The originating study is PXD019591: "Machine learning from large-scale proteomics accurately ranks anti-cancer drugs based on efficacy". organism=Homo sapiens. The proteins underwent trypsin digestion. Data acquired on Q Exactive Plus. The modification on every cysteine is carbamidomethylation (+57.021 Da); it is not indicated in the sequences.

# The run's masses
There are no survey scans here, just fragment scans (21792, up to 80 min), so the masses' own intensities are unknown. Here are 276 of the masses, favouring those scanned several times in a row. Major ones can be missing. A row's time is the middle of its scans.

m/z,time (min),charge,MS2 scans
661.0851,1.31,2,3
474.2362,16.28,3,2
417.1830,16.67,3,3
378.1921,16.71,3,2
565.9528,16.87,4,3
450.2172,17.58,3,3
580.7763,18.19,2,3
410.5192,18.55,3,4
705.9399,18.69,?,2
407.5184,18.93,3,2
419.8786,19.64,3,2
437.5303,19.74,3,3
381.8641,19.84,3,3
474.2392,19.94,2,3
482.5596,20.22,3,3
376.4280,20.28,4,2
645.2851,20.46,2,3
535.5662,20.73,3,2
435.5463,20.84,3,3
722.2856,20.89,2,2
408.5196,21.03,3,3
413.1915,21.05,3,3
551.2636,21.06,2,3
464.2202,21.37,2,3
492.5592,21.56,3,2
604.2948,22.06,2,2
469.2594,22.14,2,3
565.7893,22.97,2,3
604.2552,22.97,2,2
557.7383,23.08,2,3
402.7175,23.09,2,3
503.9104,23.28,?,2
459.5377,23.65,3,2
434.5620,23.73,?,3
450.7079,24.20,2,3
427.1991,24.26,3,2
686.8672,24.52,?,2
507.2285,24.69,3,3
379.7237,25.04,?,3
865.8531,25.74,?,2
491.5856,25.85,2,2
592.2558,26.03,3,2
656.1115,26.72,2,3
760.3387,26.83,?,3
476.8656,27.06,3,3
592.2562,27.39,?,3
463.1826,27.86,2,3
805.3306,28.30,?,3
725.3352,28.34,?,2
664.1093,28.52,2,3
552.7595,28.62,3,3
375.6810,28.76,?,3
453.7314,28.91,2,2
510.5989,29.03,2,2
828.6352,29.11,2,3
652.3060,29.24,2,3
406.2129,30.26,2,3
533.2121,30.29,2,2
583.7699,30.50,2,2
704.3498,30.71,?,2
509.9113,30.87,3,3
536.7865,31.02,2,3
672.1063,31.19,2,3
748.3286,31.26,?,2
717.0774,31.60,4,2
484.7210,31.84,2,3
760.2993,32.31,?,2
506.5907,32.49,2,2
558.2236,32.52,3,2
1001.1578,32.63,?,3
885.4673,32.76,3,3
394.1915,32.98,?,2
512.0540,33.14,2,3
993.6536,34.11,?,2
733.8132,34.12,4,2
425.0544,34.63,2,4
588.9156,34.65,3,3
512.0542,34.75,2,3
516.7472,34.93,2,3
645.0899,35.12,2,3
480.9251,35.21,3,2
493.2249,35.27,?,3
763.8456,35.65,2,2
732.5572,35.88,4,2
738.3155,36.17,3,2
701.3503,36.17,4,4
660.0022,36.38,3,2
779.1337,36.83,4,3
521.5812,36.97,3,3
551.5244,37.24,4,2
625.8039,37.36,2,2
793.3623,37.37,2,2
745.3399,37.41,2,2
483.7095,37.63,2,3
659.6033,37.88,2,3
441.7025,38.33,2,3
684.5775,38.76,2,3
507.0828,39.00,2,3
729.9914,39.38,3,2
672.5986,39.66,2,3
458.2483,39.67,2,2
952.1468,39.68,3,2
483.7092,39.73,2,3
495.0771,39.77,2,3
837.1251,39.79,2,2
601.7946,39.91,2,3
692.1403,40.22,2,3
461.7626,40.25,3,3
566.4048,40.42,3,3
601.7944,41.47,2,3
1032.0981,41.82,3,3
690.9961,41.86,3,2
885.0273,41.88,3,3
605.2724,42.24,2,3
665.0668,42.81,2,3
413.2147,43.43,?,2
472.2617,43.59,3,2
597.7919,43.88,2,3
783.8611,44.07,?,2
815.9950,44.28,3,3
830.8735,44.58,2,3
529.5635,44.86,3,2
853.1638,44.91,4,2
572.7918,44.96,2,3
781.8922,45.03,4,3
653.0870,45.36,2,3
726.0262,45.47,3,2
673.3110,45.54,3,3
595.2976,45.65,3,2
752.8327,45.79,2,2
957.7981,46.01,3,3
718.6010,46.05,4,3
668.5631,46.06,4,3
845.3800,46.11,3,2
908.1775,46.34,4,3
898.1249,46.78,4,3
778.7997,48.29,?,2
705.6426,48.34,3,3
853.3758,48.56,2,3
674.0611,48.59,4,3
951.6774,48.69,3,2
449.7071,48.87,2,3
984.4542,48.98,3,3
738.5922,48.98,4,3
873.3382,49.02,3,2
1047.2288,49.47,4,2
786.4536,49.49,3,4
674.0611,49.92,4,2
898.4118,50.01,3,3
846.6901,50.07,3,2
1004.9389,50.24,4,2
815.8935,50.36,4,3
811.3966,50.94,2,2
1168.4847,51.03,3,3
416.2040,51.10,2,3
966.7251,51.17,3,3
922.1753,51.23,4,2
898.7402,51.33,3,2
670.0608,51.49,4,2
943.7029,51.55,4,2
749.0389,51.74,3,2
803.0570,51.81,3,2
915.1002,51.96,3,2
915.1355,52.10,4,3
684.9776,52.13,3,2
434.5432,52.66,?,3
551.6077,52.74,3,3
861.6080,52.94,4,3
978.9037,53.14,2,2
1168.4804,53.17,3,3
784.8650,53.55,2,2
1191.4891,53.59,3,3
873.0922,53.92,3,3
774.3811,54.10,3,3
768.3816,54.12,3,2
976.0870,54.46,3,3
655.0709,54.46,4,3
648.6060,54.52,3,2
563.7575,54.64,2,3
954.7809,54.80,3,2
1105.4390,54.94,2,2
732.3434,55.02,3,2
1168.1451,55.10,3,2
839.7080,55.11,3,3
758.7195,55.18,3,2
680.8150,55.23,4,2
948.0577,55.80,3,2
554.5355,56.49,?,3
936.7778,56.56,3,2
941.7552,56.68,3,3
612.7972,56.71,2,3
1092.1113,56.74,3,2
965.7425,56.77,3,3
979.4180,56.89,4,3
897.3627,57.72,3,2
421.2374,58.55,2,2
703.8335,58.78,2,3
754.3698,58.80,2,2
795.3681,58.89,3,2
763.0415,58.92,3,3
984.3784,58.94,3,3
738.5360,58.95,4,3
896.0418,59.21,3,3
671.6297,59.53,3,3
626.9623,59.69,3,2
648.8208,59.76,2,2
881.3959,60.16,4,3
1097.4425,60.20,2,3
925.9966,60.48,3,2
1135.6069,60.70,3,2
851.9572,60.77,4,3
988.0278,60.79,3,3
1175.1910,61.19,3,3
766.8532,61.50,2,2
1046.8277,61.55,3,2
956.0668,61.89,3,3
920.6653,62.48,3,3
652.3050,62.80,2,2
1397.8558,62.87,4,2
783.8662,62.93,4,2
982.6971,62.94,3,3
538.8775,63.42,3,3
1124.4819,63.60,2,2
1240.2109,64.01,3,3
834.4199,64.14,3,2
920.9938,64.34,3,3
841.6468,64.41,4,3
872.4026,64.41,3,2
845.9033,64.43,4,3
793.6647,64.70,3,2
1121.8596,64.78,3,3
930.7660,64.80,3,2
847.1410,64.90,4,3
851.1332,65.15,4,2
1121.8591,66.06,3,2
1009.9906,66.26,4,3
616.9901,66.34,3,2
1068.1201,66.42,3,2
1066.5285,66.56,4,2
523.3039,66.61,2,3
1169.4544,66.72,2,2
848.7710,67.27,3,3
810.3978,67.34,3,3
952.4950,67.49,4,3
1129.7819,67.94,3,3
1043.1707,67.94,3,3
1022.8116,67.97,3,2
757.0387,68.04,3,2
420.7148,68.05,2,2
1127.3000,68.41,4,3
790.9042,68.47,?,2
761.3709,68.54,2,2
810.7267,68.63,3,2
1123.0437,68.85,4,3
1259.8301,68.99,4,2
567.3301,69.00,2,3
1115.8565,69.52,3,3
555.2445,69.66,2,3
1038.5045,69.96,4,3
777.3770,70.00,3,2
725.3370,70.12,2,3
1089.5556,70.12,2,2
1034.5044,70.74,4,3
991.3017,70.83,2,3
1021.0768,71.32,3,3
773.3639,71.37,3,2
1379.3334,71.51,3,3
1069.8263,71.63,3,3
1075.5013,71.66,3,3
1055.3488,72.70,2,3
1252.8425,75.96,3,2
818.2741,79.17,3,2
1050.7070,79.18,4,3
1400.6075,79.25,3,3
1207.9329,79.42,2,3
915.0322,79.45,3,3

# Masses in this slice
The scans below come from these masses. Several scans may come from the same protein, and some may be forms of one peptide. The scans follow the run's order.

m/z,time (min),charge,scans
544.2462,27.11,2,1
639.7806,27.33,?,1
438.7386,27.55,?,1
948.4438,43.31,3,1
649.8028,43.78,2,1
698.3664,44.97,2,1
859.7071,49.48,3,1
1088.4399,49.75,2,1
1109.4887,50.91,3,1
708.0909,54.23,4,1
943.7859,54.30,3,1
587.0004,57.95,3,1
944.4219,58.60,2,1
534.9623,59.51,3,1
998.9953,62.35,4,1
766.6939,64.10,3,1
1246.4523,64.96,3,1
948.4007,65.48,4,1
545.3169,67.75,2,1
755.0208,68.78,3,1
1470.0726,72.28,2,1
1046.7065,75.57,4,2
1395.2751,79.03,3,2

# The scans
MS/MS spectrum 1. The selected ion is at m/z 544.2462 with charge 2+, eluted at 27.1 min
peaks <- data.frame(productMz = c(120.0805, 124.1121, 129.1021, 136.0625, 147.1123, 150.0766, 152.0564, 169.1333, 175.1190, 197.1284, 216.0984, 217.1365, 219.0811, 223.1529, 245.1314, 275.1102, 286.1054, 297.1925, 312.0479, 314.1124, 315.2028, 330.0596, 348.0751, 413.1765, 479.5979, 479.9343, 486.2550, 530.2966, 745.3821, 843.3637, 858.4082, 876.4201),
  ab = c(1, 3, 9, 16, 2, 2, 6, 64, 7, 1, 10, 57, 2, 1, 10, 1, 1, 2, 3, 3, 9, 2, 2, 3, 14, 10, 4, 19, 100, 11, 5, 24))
Assignment: IMSQSQVS(ph)K
Confidence: 0.99
Labelled peaks: 129.1021 y1-H2O, 147.1123 y1, 216.0984 int(SQ), 217.1365 a2, 219.0811 int(MS), 245.1314 b2, 314.1124 y2, 315.2028 y3-H3PO4, 413.1765 y3, 530.2966 y5-H3PO4, 745.3821 y7-H3PO4, 843.3637 y7, 876.4201 y8-H3PO4

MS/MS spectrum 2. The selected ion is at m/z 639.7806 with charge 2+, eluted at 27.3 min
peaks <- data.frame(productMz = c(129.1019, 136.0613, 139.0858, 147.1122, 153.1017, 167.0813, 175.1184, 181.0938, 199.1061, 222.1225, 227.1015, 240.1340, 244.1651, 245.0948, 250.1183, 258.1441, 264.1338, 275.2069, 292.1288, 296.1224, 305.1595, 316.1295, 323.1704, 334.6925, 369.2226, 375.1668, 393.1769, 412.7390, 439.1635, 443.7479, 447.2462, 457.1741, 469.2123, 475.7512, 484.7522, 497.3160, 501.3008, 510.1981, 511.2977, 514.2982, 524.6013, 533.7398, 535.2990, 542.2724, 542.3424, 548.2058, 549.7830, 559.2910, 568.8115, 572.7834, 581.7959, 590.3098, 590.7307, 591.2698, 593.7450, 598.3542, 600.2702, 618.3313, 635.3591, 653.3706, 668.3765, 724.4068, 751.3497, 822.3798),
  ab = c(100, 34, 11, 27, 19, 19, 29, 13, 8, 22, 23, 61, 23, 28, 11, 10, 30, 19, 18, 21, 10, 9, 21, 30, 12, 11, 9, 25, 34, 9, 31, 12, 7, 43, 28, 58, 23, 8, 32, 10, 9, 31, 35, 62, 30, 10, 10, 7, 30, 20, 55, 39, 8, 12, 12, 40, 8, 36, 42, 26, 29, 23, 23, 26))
Assignment: (pyro)-QTPM(ox)ASS(ph)PRPK
Confidence: 0.95
Labelled peaks: 129.1019 y1-H2O, 147.1122 y1, 244.1651 y2, 292.1288 b3-H2O, 316.1295 int(PM(ox)A), 393.1769 b4-CH4SO, 439.1635 b4-H2O, 457.1741 b4, 469.2123 b9-H3PO4^2, 484.7522 y9-H3PO4^2, 497.3160 y4, 510.1981 b5-H2O, 533.7398 y9^2, 653.3706 y6-H3PO4, 724.4068 y7-H3PO4, 751.3497 y6, 822.3798 y7

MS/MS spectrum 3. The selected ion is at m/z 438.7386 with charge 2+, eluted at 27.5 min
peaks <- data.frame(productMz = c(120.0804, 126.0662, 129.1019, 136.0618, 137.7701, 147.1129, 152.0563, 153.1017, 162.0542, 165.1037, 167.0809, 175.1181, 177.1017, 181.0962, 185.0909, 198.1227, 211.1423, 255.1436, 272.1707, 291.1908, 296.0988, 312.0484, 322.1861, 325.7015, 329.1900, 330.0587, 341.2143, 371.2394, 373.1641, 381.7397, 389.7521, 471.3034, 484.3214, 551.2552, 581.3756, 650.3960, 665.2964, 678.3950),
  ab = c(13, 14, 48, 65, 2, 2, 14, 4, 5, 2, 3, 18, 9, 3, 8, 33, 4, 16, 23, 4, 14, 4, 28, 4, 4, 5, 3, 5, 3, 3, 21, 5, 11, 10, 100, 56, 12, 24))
Assignment: KS(ph)PLVPR
Confidence: 0.99
Labelled peaks: 175.1181 y1, 198.1227 b2-H3PO4, 211.1423 int(PL), 255.1436 y2-NH3, 272.1707 y2, 291.1908 y5^2, 296.0988 b2, 325.7015 y6-H3PO4^2, 371.2394 y3, 389.7521 parent-H3PO4^2, 484.3214 y4, 581.3756 y5, 650.3960 y6-H3PO4

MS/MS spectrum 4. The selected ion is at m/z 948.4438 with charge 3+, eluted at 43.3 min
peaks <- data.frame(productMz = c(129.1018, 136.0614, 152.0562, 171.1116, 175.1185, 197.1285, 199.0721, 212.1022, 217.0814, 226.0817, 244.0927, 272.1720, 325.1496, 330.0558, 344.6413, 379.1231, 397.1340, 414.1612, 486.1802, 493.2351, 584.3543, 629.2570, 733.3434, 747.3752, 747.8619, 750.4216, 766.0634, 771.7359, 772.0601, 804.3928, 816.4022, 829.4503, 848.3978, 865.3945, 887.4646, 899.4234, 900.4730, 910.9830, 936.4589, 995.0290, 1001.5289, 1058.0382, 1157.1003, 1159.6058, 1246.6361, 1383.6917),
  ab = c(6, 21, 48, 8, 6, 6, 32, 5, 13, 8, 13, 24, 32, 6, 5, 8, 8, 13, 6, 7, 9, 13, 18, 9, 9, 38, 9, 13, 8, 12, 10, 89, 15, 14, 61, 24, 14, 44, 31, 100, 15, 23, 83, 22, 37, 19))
Assignment: ESSEPTGS(ph)PAPVIQHSSATAPSNGLSVR
Confidence: 0.85
Labelled peaks: 171.1116 int(GL), 175.1185 y1, 197.1285 int(PV), 199.0721 b2-H2O, 217.0814 b2, 747.3752 y15-H2O^2, 747.8619 y15-NH3^2, 829.4503 y8, 910.9830 y18^2, 995.0290 y20^2, 1001.5289 y10, 1157.1003 y24-H3PO4^2, 1159.6058 y12, 1246.6361 y13, 1383.6917 y14

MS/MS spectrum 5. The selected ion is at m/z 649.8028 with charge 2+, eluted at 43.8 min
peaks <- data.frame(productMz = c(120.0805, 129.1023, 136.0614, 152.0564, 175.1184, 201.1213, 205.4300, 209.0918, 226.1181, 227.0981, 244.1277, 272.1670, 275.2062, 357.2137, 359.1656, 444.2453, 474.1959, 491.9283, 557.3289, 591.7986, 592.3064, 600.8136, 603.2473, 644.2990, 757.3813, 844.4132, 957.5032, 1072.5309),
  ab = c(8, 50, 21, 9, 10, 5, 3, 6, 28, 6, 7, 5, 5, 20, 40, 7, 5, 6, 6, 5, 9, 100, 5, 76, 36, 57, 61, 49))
Assignment: KDLSLGLDDS(ph)R
Confidence: 0.99
Labelled peaks: 175.1184 y1, 201.1213 int(LS), 226.1181 b2-H2O, 244.1277 b2, 357.2137 b3, 359.1656 y3-H3PO4, 444.2453 b4, 474.1959 y4-H3PO4, 557.3289 b5, 600.8136 parent-H3PO4^2, 644.2990 y6-H3PO4, 757.3813 y7-H3PO4, 844.4132 y8-H3PO4, 1072.5309 y10-H3PO4

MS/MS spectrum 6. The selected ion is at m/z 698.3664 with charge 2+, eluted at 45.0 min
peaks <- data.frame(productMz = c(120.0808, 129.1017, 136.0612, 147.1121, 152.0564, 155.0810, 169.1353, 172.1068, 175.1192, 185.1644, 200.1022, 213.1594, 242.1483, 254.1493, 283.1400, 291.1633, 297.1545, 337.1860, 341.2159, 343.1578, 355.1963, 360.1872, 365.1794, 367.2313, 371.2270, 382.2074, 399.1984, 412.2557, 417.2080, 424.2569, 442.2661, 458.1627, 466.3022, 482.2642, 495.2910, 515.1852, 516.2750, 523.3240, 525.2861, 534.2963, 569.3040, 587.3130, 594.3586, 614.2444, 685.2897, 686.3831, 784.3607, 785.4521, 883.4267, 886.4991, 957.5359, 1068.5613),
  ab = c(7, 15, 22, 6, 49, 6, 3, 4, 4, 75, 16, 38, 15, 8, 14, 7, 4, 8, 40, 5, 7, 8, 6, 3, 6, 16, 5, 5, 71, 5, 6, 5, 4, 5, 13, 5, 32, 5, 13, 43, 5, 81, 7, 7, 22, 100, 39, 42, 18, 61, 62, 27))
Assignment: VLQATVVAVGS(ph)GSK
Confidence: 0.70
Competing matches: VLQATVVAVGSGS(ph)K [0.30]
Labelled peaks (top candidate): 129.1017 y1-H2O, 147.1121 y1, 172.1068 int(QA-CO), 185.1644 a2, 200.1022 int(QA), 213.1594 b2, 242.1483 int(LQ), 291.1633 y3, 341.2159 b3, 360.1872 y4-H3PO4, 371.2270 int(ATVV), 412.2557 b4, 417.2080 y5-H3PO4, 458.1627 y4, 495.2910 b5-H2O, 515.1852 y5, 516.2750 y6-H3PO4, 587.3130 y7-H3PO4, 594.3586 b6-H2O, 685.2897 y7, 686.3831 y8-H3PO4, 784.3607 y8, 785.4521 y9-H3PO4, 883.4267 y9, 886.4991 y10-H3PO4, 957.5359 y11-H3PO4

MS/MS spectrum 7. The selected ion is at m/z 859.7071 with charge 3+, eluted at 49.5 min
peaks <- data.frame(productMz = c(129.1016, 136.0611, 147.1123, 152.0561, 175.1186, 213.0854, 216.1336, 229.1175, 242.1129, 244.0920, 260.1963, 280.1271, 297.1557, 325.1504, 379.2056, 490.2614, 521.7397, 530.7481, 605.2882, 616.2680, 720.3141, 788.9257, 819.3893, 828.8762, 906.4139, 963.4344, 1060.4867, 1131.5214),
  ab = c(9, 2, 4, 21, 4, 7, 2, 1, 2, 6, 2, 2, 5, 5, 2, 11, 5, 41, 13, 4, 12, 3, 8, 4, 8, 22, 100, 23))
Assignment: SKS(ph)ISSS(ph)NPDLAVAPGSVDDEVSR
Confidence: 0.20
Competing matches: SKSIS(ph)SS(ph)NPDLAVAPGSVDDEVSR [0.15]; SKS(ph)ISS(ph)SNPDLAVAPGSVDDEVSR [0.15]; SKS(ph)IS(ph)SSNPDLAVAPGSVDDEVSR [0.15]
Labelled peaks (top candidate): 175.1186 y1, 213.0854 int(PD), 216.1336 b2, 229.1175 int(DL), 242.1129 int(PGS), 490.2614 y4, 521.7397 y10-H2O^2, 530.7481 y10^2, 605.2882 y5, 720.3141 y6, 819.3893 y7, 906.4139 y8, 963.4344 y9, 1060.4867 y10, 1131.5214 y11

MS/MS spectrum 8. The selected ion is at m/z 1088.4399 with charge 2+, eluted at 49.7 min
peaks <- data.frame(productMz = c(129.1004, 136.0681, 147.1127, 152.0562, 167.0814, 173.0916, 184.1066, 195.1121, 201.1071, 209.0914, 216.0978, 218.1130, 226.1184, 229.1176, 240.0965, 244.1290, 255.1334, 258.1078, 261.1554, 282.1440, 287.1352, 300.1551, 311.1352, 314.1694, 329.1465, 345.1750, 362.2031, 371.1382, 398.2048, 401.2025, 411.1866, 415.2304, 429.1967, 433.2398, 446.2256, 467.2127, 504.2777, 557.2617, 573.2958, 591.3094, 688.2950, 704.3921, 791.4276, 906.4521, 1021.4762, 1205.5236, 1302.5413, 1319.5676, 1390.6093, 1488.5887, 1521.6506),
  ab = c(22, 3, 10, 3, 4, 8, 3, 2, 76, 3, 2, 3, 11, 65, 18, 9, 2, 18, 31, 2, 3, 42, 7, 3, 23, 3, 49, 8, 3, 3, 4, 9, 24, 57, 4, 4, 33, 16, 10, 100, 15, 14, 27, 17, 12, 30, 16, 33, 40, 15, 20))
Assignment: DLAEQMANDS(ph)DDSISAATNK
Confidence: 0.99
Labelled peaks: 129.1004 y1-H2O, 147.1127 y1, 173.0916 int(AT), 216.0978 int(TN), 229.1176 b2, 240.0965 int(EQ-H2O), 244.1290 y2-NH3, 258.1078 int(EQ), 261.1554 y2, 282.1440 b3-H2O, 287.1352 int(ATN), 300.1551 b3, 311.1352 int(AEQ-H2O), 314.1694 int(LAE), 329.1465 int(AEQ), 345.1750 y3-NH3, 362.2031 y3, 401.2025 a4, 411.1866 b4-H2O, 415.2304 y4-H2O, 429.1967 b4, 433.2398 y4, 504.2777 y5, 557.2617 b5, 573.2958 y6-H2O, 591.3094 y6, 688.2950 b6, 704.3921 y7, 791.4276 y8, 906.4521 y9, 1021.4762 y10, 1205.5236 y12-H3PO4, 1319.5676 y13-H3PO4, 1390.6093 y14-H3PO4, 1488.5887 y14, 1521.6506 y15-H3PO4

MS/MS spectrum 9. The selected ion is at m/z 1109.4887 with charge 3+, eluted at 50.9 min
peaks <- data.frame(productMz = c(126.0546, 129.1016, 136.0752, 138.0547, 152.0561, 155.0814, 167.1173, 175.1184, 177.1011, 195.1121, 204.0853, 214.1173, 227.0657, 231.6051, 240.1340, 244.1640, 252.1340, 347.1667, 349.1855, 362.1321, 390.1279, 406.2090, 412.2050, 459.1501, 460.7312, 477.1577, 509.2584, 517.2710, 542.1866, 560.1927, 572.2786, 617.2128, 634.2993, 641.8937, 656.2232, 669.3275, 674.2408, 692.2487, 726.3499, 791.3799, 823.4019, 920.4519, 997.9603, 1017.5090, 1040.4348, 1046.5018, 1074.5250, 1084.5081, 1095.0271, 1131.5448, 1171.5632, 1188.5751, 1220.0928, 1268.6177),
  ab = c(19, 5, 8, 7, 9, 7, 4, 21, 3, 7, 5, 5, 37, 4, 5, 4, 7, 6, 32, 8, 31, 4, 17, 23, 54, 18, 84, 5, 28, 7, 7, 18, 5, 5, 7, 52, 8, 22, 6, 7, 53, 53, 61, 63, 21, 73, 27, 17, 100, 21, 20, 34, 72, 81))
Assignment: (ac)-S(ph)DYSTGGPPPGPPPPAGGGGGAGGAGGGPPPGPPGAGDR
Confidence: 0.85
Competing matches: (ac)-SDYS(ph)TGGPPPGPPPPAGGGGGAGGAGGGPPPGPPGAGDR [0.05]
Labelled peaks (top candidate): 136.0752 Imm-Y, 155.0814 int(GP), 167.1173 int(PP-CO), 175.1184 y1, 195.1121 int(PP), 227.0657 b2-H3PO4, 252.1340 int(GPP), 347.1667 y3, 349.1855 int(GPPP), 390.1279 b3-H3PO4, 406.2090 int(PGPPG), 412.2050 y9^2, 460.7312 y10^2, 477.1577 b4-H3PO4, 509.2584 y11^2, 572.2786 y6, 669.3275 y7, 692.2487 b7-H3PO4, 726.3499 y8, 823.4019 y9, 920.4519 y10, 997.9603 y26^2, 1017.5090 y11, 1040.4348 b11-H3PO4, 1046.5018 y27^2, 1074.5250 y12, 1095.0271 y28^2, 1131.5448 y13, 1171.5632 y14-NH3, 1188.5751 y14

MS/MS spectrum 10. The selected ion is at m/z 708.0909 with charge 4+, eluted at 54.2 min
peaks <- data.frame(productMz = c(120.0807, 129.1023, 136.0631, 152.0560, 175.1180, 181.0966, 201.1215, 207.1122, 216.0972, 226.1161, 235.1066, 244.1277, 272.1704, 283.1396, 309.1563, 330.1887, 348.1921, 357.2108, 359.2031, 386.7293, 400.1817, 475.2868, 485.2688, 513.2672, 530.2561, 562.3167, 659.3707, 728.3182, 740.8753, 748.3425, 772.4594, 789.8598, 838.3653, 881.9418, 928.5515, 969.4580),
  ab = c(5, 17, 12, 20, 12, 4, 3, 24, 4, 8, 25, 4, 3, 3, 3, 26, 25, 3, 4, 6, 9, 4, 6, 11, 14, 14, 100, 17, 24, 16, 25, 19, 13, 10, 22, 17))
Assignment: KDLS(ph)LGLDDSRTNT(ph)PQGVLPSSQLK
Confidence: 0.50
Competing matches: KDLSLGLDDS(ph)RTNT(ph)PQGVLPSSQLK [0.25]; KDLSLGLDDSRT(ph)NT(ph)PQGVLPSSQLK [0.05]
Labelled peaks (top candidate): 129.1023 y1-H2O, 216.0972 int(TN), 226.1161 b2-H2O, 244.1277 b2, 283.1396 int(PQG), 330.1887 y6^2, 357.2108 b3, 386.7293 y7^2, 400.1817 int(PSSQ), 475.2868 y4, 513.2672 int(PSSQL), 562.3167 y5, 659.3707 y6, 748.3425 b13^2, 772.4594 y7, 789.8598 b14-H3PO4^2, 928.5515 y9

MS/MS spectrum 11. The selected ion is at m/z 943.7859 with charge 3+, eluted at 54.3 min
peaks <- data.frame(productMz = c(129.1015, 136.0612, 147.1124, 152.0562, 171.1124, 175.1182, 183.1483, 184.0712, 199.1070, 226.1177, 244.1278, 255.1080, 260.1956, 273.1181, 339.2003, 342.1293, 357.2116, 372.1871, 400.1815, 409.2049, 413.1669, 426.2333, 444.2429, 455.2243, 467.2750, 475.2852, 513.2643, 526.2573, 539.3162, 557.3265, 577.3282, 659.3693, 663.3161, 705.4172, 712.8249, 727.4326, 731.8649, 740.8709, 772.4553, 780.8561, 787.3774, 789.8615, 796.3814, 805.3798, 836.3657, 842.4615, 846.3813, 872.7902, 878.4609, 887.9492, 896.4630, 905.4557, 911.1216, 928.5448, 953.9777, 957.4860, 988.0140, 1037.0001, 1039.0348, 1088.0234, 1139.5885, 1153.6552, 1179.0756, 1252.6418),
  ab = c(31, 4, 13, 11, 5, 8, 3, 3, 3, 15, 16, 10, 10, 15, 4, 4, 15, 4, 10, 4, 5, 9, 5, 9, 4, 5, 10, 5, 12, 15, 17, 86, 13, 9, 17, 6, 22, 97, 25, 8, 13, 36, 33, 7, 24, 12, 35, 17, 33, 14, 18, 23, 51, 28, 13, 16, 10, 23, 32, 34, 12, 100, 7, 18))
Against scan 5, this peptide measures about 1530.74 Da heavier. The peaks in common include scan 5's b2, b3, b4 and b5.
Assignment: KDLSLGLDDS(ph)RTNT(ph)PQGVLPSSQLK
Confidence: 0.55
Competing matches: KDLSLGLDDSRT(ph)NT(ph)PQGVLPSSQLK [0.35]; KDLSLGLDDS(ph)RT(ph)NTPQGVLPSSQLK [0.10]
Labelled peaks (top candidate): 129.1015 y1-H2O, 147.1124 y1, 171.1124 int(LG), 226.1177 b2-H2O, 244.1278 b2, 260.1956 y2, 339.2003 b3-H2O, 357.2116 b3, 400.1815 int(PSSQ), 426.2333 b4-H2O, 444.2429 b4, 475.2852 y4, 513.2643 int(PSSQL), 539.3162 b5-H2O, 557.3265 b5, 577.3282 y11^2, 659.3693 y6, 727.4326 b7, 772.4553 y7, 789.8615 b14-H3PO4^2, 842.4615 b8, 887.9492 y16-H3PO4^2, 911.1216 parent-H3PO4^3, 928.5448 y9, 957.4860 b9, 1037.0001 b19-H3PO4^2, 1088.0234 y20-H3PO4^2, 1153.6552 y11

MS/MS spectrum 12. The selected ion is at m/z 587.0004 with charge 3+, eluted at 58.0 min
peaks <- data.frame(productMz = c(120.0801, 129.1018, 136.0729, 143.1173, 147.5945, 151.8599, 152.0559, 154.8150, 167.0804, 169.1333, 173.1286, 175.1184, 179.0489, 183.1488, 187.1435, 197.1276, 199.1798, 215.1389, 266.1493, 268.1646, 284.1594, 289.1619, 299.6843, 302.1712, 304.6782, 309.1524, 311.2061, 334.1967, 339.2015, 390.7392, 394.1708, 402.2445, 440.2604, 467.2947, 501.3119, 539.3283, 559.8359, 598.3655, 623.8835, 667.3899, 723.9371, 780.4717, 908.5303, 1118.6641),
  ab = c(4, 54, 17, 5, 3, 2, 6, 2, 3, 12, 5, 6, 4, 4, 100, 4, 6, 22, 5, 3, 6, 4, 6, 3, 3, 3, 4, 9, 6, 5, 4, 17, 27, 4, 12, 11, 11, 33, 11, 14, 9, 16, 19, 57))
Assignment: TLSIKPLGAIS(ph)PVLNR
Confidence: 0.99
Labelled peaks: 175.1184 y1, 187.1435 a2, 197.1276 b2-H2O, 215.1389 b2, 268.1646 int(PLG), 284.1594 b3-H2O, 289.1619 y2, 299.6843 y5^2, 302.1712 b3, 334.1967 y6-H3PO4^2, 339.2015 int(PLGA), 390.7392 y7-H3PO4^2, 402.2445 y3, 501.3119 y4, 559.8359 y11-H3PO4^2, 598.3655 y5, 623.8835 y12-H3PO4^2, 667.3899 y6-H3PO4, 723.9371 y14-H3PO4^2, 780.4717 y7-H3PO4, 908.5303 y9-H3PO4, 1118.6641 y11-H3PO4

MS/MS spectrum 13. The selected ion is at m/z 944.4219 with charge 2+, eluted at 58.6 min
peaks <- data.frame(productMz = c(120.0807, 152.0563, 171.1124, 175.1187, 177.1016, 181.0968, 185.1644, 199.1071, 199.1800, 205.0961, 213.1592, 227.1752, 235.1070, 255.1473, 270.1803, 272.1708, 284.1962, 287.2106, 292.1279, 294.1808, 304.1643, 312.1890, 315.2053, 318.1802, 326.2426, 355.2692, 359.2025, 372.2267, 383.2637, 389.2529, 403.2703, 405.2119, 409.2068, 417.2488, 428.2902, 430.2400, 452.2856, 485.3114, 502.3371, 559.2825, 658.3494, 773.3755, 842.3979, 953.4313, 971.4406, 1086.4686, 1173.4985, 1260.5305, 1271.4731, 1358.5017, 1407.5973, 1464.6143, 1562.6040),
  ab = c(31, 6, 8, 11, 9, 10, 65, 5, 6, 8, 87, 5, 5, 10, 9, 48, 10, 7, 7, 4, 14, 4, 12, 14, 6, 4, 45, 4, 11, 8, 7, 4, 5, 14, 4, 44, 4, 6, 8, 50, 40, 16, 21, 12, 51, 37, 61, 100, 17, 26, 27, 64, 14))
Assignment: VLLGFSSDES(ph)DVEASPR
Confidence: 0.99
Labelled peaks: 120.0807 Imm-F, 171.1124 int(LG), 175.1187 y1, 177.1016 int(GF-CO), 185.1644 a2, 199.1800 int(LL-CO), 205.0961 int(GF), 213.1592 b2, 227.1752 int(LL), 235.1070 int(FS), 255.1473 y2-NH3, 272.1708 y2, 284.1962 int(LLG), 292.1279 int(GFS), 318.1802 int(LGF), 326.2426 b3, 355.2692 a4, 359.2025 y3, 383.2637 b4, 405.2119 int(LGFS), 430.2400 y4, 559.2825 y5, 658.3494 y6, 773.3755 y7, 842.3979 y8-H3PO4, 971.4406 y9-H3PO4, 1086.4686 y10-H3PO4, 1173.4985 y11-H3PO4, 1260.5305 y12-H3PO4, 1271.4731 y11, 1358.5017 y12, 1407.5973 y13-H3PO4, 1464.6143 y14-H3PO4, 1562.6040 y14

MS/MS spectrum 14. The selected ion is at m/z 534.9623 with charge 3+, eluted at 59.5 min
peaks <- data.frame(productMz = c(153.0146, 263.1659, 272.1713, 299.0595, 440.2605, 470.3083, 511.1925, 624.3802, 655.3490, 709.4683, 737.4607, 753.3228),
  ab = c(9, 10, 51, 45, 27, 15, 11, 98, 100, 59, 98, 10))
Assignment: RLSLPGLLSQVS(ph)PR
Confidence: 0.90
Labelled peaks: 272.1713 y2, 440.2605 y4-H3PO4, 470.3083 b4, 624.3802 b6, 655.3490 y6-H3PO4, 709.4683 a7, 737.4607 b7, 753.3228 y6

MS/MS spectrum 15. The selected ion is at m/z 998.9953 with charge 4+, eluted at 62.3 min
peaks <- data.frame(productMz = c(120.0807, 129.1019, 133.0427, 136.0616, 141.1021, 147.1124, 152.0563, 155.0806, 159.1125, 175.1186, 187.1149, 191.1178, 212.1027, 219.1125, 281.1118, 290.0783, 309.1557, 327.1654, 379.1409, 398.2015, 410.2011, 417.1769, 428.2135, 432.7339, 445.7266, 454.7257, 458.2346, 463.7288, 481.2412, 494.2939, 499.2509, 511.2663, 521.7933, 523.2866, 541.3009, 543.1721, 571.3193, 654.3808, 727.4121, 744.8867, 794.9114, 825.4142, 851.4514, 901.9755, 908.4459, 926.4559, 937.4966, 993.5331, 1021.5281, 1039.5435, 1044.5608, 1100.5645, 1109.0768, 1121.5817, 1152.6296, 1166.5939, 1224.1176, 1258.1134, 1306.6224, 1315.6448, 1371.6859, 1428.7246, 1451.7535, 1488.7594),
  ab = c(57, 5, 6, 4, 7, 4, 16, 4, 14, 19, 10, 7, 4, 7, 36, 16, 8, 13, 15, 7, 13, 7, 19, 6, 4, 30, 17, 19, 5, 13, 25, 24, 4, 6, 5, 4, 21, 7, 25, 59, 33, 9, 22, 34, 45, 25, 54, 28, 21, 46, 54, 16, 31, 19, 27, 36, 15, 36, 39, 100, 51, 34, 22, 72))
Assignment: APTQTPTQTIILNS(ph)DDETLATLHTALQSSHGVLGPER
Confidence: 0.99
Labelled peaks: 141.1021 a2, 155.0806 int(GP), 175.1186 y1, 309.1557 int(PTQ-H2O), 327.1654 int(PTQ), 398.2015 b4, 428.2135 int(PTQT), 432.7339 y8^2, 458.2346 y4, 481.2412 b5-H2O, 499.2509 b5, 541.3009 int(PTQTI), 571.3193 y5, 654.3808 int(PTQTII), 727.4121 y7, 794.9114 y15^2, 825.4142 b8, 851.4514 y16^2, 901.9755 y17^2, 908.4459 b9-H2O, 926.4559 b9, 937.4966 y18^2, 1021.5281 b10-H2O, 1039.5435 b10, 1044.5608 y20^2, 1100.5645 y21-NH3^2, 1109.0768 y21^2, 1152.6296 b11, 1166.5939 y11, 1224.1176 y23^2, 1315.6448 y25-H3PO4^2, 1428.7246 y27-H3PO4^2, 1451.7535 y14

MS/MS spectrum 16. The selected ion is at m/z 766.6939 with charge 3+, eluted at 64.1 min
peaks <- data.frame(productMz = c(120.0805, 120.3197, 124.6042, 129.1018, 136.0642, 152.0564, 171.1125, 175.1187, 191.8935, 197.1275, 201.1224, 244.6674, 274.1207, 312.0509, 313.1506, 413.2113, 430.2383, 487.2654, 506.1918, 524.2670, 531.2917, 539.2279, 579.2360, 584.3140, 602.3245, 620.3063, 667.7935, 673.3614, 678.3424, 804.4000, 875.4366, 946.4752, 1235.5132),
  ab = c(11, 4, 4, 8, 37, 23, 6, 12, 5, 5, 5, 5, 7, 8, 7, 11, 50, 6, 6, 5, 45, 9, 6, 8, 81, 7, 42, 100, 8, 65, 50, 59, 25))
Assignment: TDTS(ph)PVLETAGTVAAMAATPSAR
Confidence: 0.65
Competing matches: TDT(ph)SPVLETAGTVAAMAATPSAR [0.10]; T(ph)DTSPVLETAGTVAAMAATPSAR [0.05]; TDTSPVLET(ph)AGTVAAMAATPSAR [0.05]
Labelled peaks (top candidate): 171.1125 int(VA), 175.1187 y1, 197.1275 int(PV), 201.1224 int(TV), 274.1207 int(AAM), 413.2113 y4-NH3, 430.2383 y4, 531.2917 y5, 584.3140 y6-H2O, 602.3245 y6, 673.3614 y7, 804.4000 y8, 875.4366 y9, 946.4752 y10, 1235.5132 b12-H2O

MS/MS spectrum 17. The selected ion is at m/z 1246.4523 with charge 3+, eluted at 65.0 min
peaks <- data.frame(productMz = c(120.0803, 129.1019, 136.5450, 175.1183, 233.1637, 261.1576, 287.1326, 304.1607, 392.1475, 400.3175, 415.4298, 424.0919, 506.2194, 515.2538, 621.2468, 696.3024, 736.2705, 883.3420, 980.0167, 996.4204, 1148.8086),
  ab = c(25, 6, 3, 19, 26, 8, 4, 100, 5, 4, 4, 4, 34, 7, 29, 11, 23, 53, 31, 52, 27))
Assignment: LFEDDDS(ph)NEKLFDEEEDS(ph)S(ph)EKLFDDSDER
Confidence: 0.70
Labelled peaks: 120.0803 Imm-F, 175.1183 y1, 233.1637 a2, 261.1576 b2, 287.1326 y2-NH3, 304.1607 y2, 506.2194 y4, 621.2468 y5, 736.2705 y6, 883.3420 y7, 996.4204 y8

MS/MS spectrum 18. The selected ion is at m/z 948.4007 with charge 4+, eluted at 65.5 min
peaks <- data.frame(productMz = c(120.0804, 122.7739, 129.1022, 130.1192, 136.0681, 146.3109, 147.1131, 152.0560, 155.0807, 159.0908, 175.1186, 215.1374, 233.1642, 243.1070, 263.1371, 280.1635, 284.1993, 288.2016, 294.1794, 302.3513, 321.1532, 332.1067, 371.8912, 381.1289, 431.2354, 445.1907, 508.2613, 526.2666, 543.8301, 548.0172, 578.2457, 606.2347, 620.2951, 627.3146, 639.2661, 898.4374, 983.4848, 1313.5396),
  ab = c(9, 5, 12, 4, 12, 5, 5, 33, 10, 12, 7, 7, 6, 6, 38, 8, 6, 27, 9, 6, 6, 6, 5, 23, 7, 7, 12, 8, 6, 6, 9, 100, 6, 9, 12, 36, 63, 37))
Assignment: GRS(ph)PQPPAEEDEDDFDDTLVAIDTYNCDLHFK isolated at M+1
Confidence: 0.60
Labelled peaks: 120.0804 Imm-F, 129.1022 y1-H2O, 147.1131 y1, 294.1794 y2, 332.1067 int(DDT), 381.1289 b3, 431.2354 y3, 445.1907 int(DDTL), 508.2613 b5-H3PO4, 606.2347 b5

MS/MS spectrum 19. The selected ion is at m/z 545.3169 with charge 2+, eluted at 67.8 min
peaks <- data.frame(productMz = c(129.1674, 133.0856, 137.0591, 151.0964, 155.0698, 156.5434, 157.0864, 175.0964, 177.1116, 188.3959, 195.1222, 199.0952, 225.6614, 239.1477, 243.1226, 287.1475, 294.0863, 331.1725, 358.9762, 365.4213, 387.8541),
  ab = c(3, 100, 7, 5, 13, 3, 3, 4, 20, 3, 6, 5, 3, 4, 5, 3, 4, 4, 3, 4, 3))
Assignment: none found

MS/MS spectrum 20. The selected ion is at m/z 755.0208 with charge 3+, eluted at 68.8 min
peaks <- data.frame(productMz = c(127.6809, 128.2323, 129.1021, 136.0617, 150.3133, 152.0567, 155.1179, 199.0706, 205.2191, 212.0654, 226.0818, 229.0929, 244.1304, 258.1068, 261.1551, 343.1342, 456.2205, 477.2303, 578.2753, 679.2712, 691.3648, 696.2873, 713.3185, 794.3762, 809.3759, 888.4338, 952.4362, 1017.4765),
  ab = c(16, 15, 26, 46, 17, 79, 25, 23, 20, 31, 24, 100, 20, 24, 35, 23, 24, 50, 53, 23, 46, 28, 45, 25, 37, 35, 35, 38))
Assignment: NNNIDAAIENIENM(ox)LTSENK
Confidence: 0.90
Labelled peaks: 129.1021 y1-H2O, 212.0654 b2-NH3, 229.0929 b2, 244.1304 y2-NH3, 258.1068 int(DAA), 261.1551 y2, 343.1342 b3, 456.2205 b4, 477.2303 y4, 578.2753 y5, 691.3648 y6, 696.2873 b7-NH3, 713.3185 b7, 809.3759 b8-NH3, 888.4338 y8-CH4SO, 952.4362 y8, 1017.4765 y9-CH4SO

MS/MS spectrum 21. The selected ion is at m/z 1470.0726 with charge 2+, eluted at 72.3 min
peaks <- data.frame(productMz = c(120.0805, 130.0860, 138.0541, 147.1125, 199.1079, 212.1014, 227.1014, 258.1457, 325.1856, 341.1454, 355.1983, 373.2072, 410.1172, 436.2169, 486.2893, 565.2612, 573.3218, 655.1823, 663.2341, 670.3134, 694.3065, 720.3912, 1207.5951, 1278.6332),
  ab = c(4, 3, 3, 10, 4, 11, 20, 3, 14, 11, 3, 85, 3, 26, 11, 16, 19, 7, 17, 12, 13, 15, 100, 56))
Assignment: (pyro)-QIT(ph)QEEDDS(ph)DEEVAPENFFSLPEK
Confidence: 0.90
Labelled peaks: 120.0805 Imm-F, 130.0860 y1-NH3, 147.1125 y1, 199.1079 int(PE-CO), 227.1014 int(PE), 258.1457 y2-H2O, 341.1454 int(PEN), 355.1983 y3-H2O, 373.2072 y3, 436.2169 b4-H3PO4, 486.2893 y4, 565.2612 b5-H3PO4, 573.3218 y5, 663.2341 b5, 694.3065 b6-H3PO4, 720.3912 y6, 1207.5951 y10, 1278.6332 y11

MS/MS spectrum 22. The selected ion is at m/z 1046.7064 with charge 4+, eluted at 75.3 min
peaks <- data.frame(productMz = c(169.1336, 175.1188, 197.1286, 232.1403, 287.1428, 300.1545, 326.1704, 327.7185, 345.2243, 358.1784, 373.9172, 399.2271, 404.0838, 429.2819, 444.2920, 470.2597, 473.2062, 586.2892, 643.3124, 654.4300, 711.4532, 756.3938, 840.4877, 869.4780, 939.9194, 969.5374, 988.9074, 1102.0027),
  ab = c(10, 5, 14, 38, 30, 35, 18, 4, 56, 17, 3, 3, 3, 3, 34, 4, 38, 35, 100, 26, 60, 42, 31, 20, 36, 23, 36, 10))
Assignment: (ac)-MLADLGLIGTIGEDDEVPVEPES(ph)DS(ph)GDEEEEGPIVLGR
Confidence: 0.75
Competing matches: (ac)-MLADLGLIGT(ph)IGEDDEVPVEPESDS(ph)GDEEEEGPIVLGR [0.10]; (ac)-MLADLGLIGT(ph)IGEDDEVPVEPES(ph)DSGDEEEEGPIVLGR [0.10]
Labelled peaks (top candidate): 169.1336 int(VP-CO), 175.1188 y1, 197.1286 int(VP), 232.1403 y2, 287.1428 b2, 300.1545 int(LAD), 326.1704 int(EVP), 327.7185 y6^2, 345.2243 y3, 358.1784 b3, 444.2920 y4, 473.2062 b4, 586.2892 b5, 643.3124 b6, 654.4300 y6, 711.4532 y7, 756.3938 b7, 840.4877 y8, 869.4780 b8, 969.5374 y9, 988.9074 y18-H3PO4^2

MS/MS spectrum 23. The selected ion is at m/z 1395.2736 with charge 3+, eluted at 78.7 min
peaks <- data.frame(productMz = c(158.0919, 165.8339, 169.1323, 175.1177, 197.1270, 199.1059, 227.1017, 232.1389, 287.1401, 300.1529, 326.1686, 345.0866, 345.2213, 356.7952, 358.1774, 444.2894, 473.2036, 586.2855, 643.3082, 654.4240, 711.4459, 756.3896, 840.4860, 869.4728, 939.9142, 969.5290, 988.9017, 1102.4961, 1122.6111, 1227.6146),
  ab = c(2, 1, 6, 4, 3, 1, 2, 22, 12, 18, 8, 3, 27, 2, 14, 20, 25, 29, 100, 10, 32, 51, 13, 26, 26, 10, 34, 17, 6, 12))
Assignment: (ac)-MLADLGLIGTIGEDDEVPVEPES(ph)DS(ph)GDEEEEGPIVLGR
Confidence: 0.70
Competing matches: (ac)-MLADLGLIGT(ph)IGEDDEVPVEPESDS(ph)GDEEEEGPIVLGR [0.10]; (ac)-MLADLGLIGT(ph)IGEDDEVPVEPES(ph)DSGDEEEEGPIVLGR [0.10]
Labelled peaks (top candidate): 158.0919 y1-NH3, 169.1323 int(VP-CO), 175.1177 y1, 197.1270 int(VP), 199.1059 int(EP-CO), 227.1017 int(EP), 232.1389 y2, 287.1401 b2, 300.1529 int(LAD), 326.1686 int(EVP), 345.2213 y3, 358.1774 b3, 444.2894 y4, 473.2036 b4, 586.2855 b5, 643.3082 b6, 654.4240 y6, 711.4459 y7, 756.3896 b7, 840.4860 y8, 869.4728 b8, 969.5290 y9, 988.9017 y18-H3PO4^2, 1122.6111 b11-H2O, 1227.6146 y11

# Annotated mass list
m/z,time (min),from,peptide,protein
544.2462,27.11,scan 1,IMSQSQVS(ph)K,MRE11
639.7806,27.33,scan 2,(pyro)-QTPM(ox)ASS(ph)PRPK,HP1BP3
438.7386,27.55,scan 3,KS(ph)PLVPR,KDM5A
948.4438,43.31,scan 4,ESSEPTGS(ph)PAPVIQHSSATAPSNGLSVR,ATF7
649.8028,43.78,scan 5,KDLSLGLDDS(ph)R,CDK13
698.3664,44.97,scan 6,VLQATVVAVGS(ph)GSK (site uncertain),HSPE1
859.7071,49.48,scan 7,SKS(ph)ISSS(ph)NPDLAVAPGSVDDEVSR (only a guess),"DOCK6, if the peptide is right"
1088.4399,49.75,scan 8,DLAEQMANDS(ph)DDSISAATNK,MRE11
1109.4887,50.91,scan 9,(ac)-S(ph)DYSTGGPPPGPPPPAGGGGGAGGAGGGPPPGPPGAGDR (site uncertain),KHSRP
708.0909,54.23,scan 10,KDLS(ph)LGLDDSRTNT(ph)PQGVLPSSQLK (only a guess),"CDK13, if the peptide is right"
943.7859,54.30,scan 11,KDLSLGLDDS(ph)RTNT(ph)PQGVLPSSQLK (site uncertain),CDK13
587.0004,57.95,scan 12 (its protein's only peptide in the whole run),TLSIKPLGAIS(ph)PVLNR,PDZD8 (rests on one peptide)
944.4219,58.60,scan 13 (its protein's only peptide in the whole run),VLLGFSSDES(ph)DVEASPR,LEMD3 (rests on one peptide)
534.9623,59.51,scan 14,RLSLPGLLSQVS(ph)PR,ALS2
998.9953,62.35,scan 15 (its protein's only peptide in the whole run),APTQTPTQTIILNS(ph)DDETLATLHTALQSSHGVLGPER,ZNF335 (rests on one peptide)
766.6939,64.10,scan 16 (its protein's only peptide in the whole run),TDTS(ph)PVLETAGTVAAMAATPSAR (site uncertain),TRUB1 (rests on one peptide)
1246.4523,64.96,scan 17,LFEDDDS(ph)NEKLFDEEEDS(ph)S(ph)EKLFDDSDER (uncertain),"HTATSF1, if the peptide is right"
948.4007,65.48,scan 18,GRS(ph)PQPPAEEDEDDFDDTLVAIDTYNCDLHFK isolated at M+1 (uncertain),"HNRNPUL1, if the peptide is right"
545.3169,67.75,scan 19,unknown,-
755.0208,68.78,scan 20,NNNIDAAIENIENM(ox)LTSENK,LRPPRC
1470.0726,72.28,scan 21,(pyro)-QIT(ph)QEEDDS(ph)DEEVAPENFFSLPEK,PRCC
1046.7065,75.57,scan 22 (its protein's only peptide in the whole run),(ac)-MLADLGLIGTIGEDDEVPVEPES(ph)DS(ph)GDEEEEGPIVLGR (site uncertain),DDX27 (rests on one peptide)
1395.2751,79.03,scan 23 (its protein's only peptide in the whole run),(ac)-MLADLGLIGTIGEDDEVPVEPES(ph)DS(ph)GDEEEEGPIVLGR (site uncertain),DDX27 (rests on one peptide)

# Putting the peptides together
- Scans 1 and 8: 2 peptides of Double-strand break repair protein MRE11 (MRE11, P49959). These scans cover residues 549-568 and 674-682 of its 708 residues.
- Scans 5 and 11: 2 peptides of Cyclin-dependent kinase 13 (CDK13, Q14004). These scans cover residues 1045-1069 of its 1512 residues. Scan 10 may belong here too.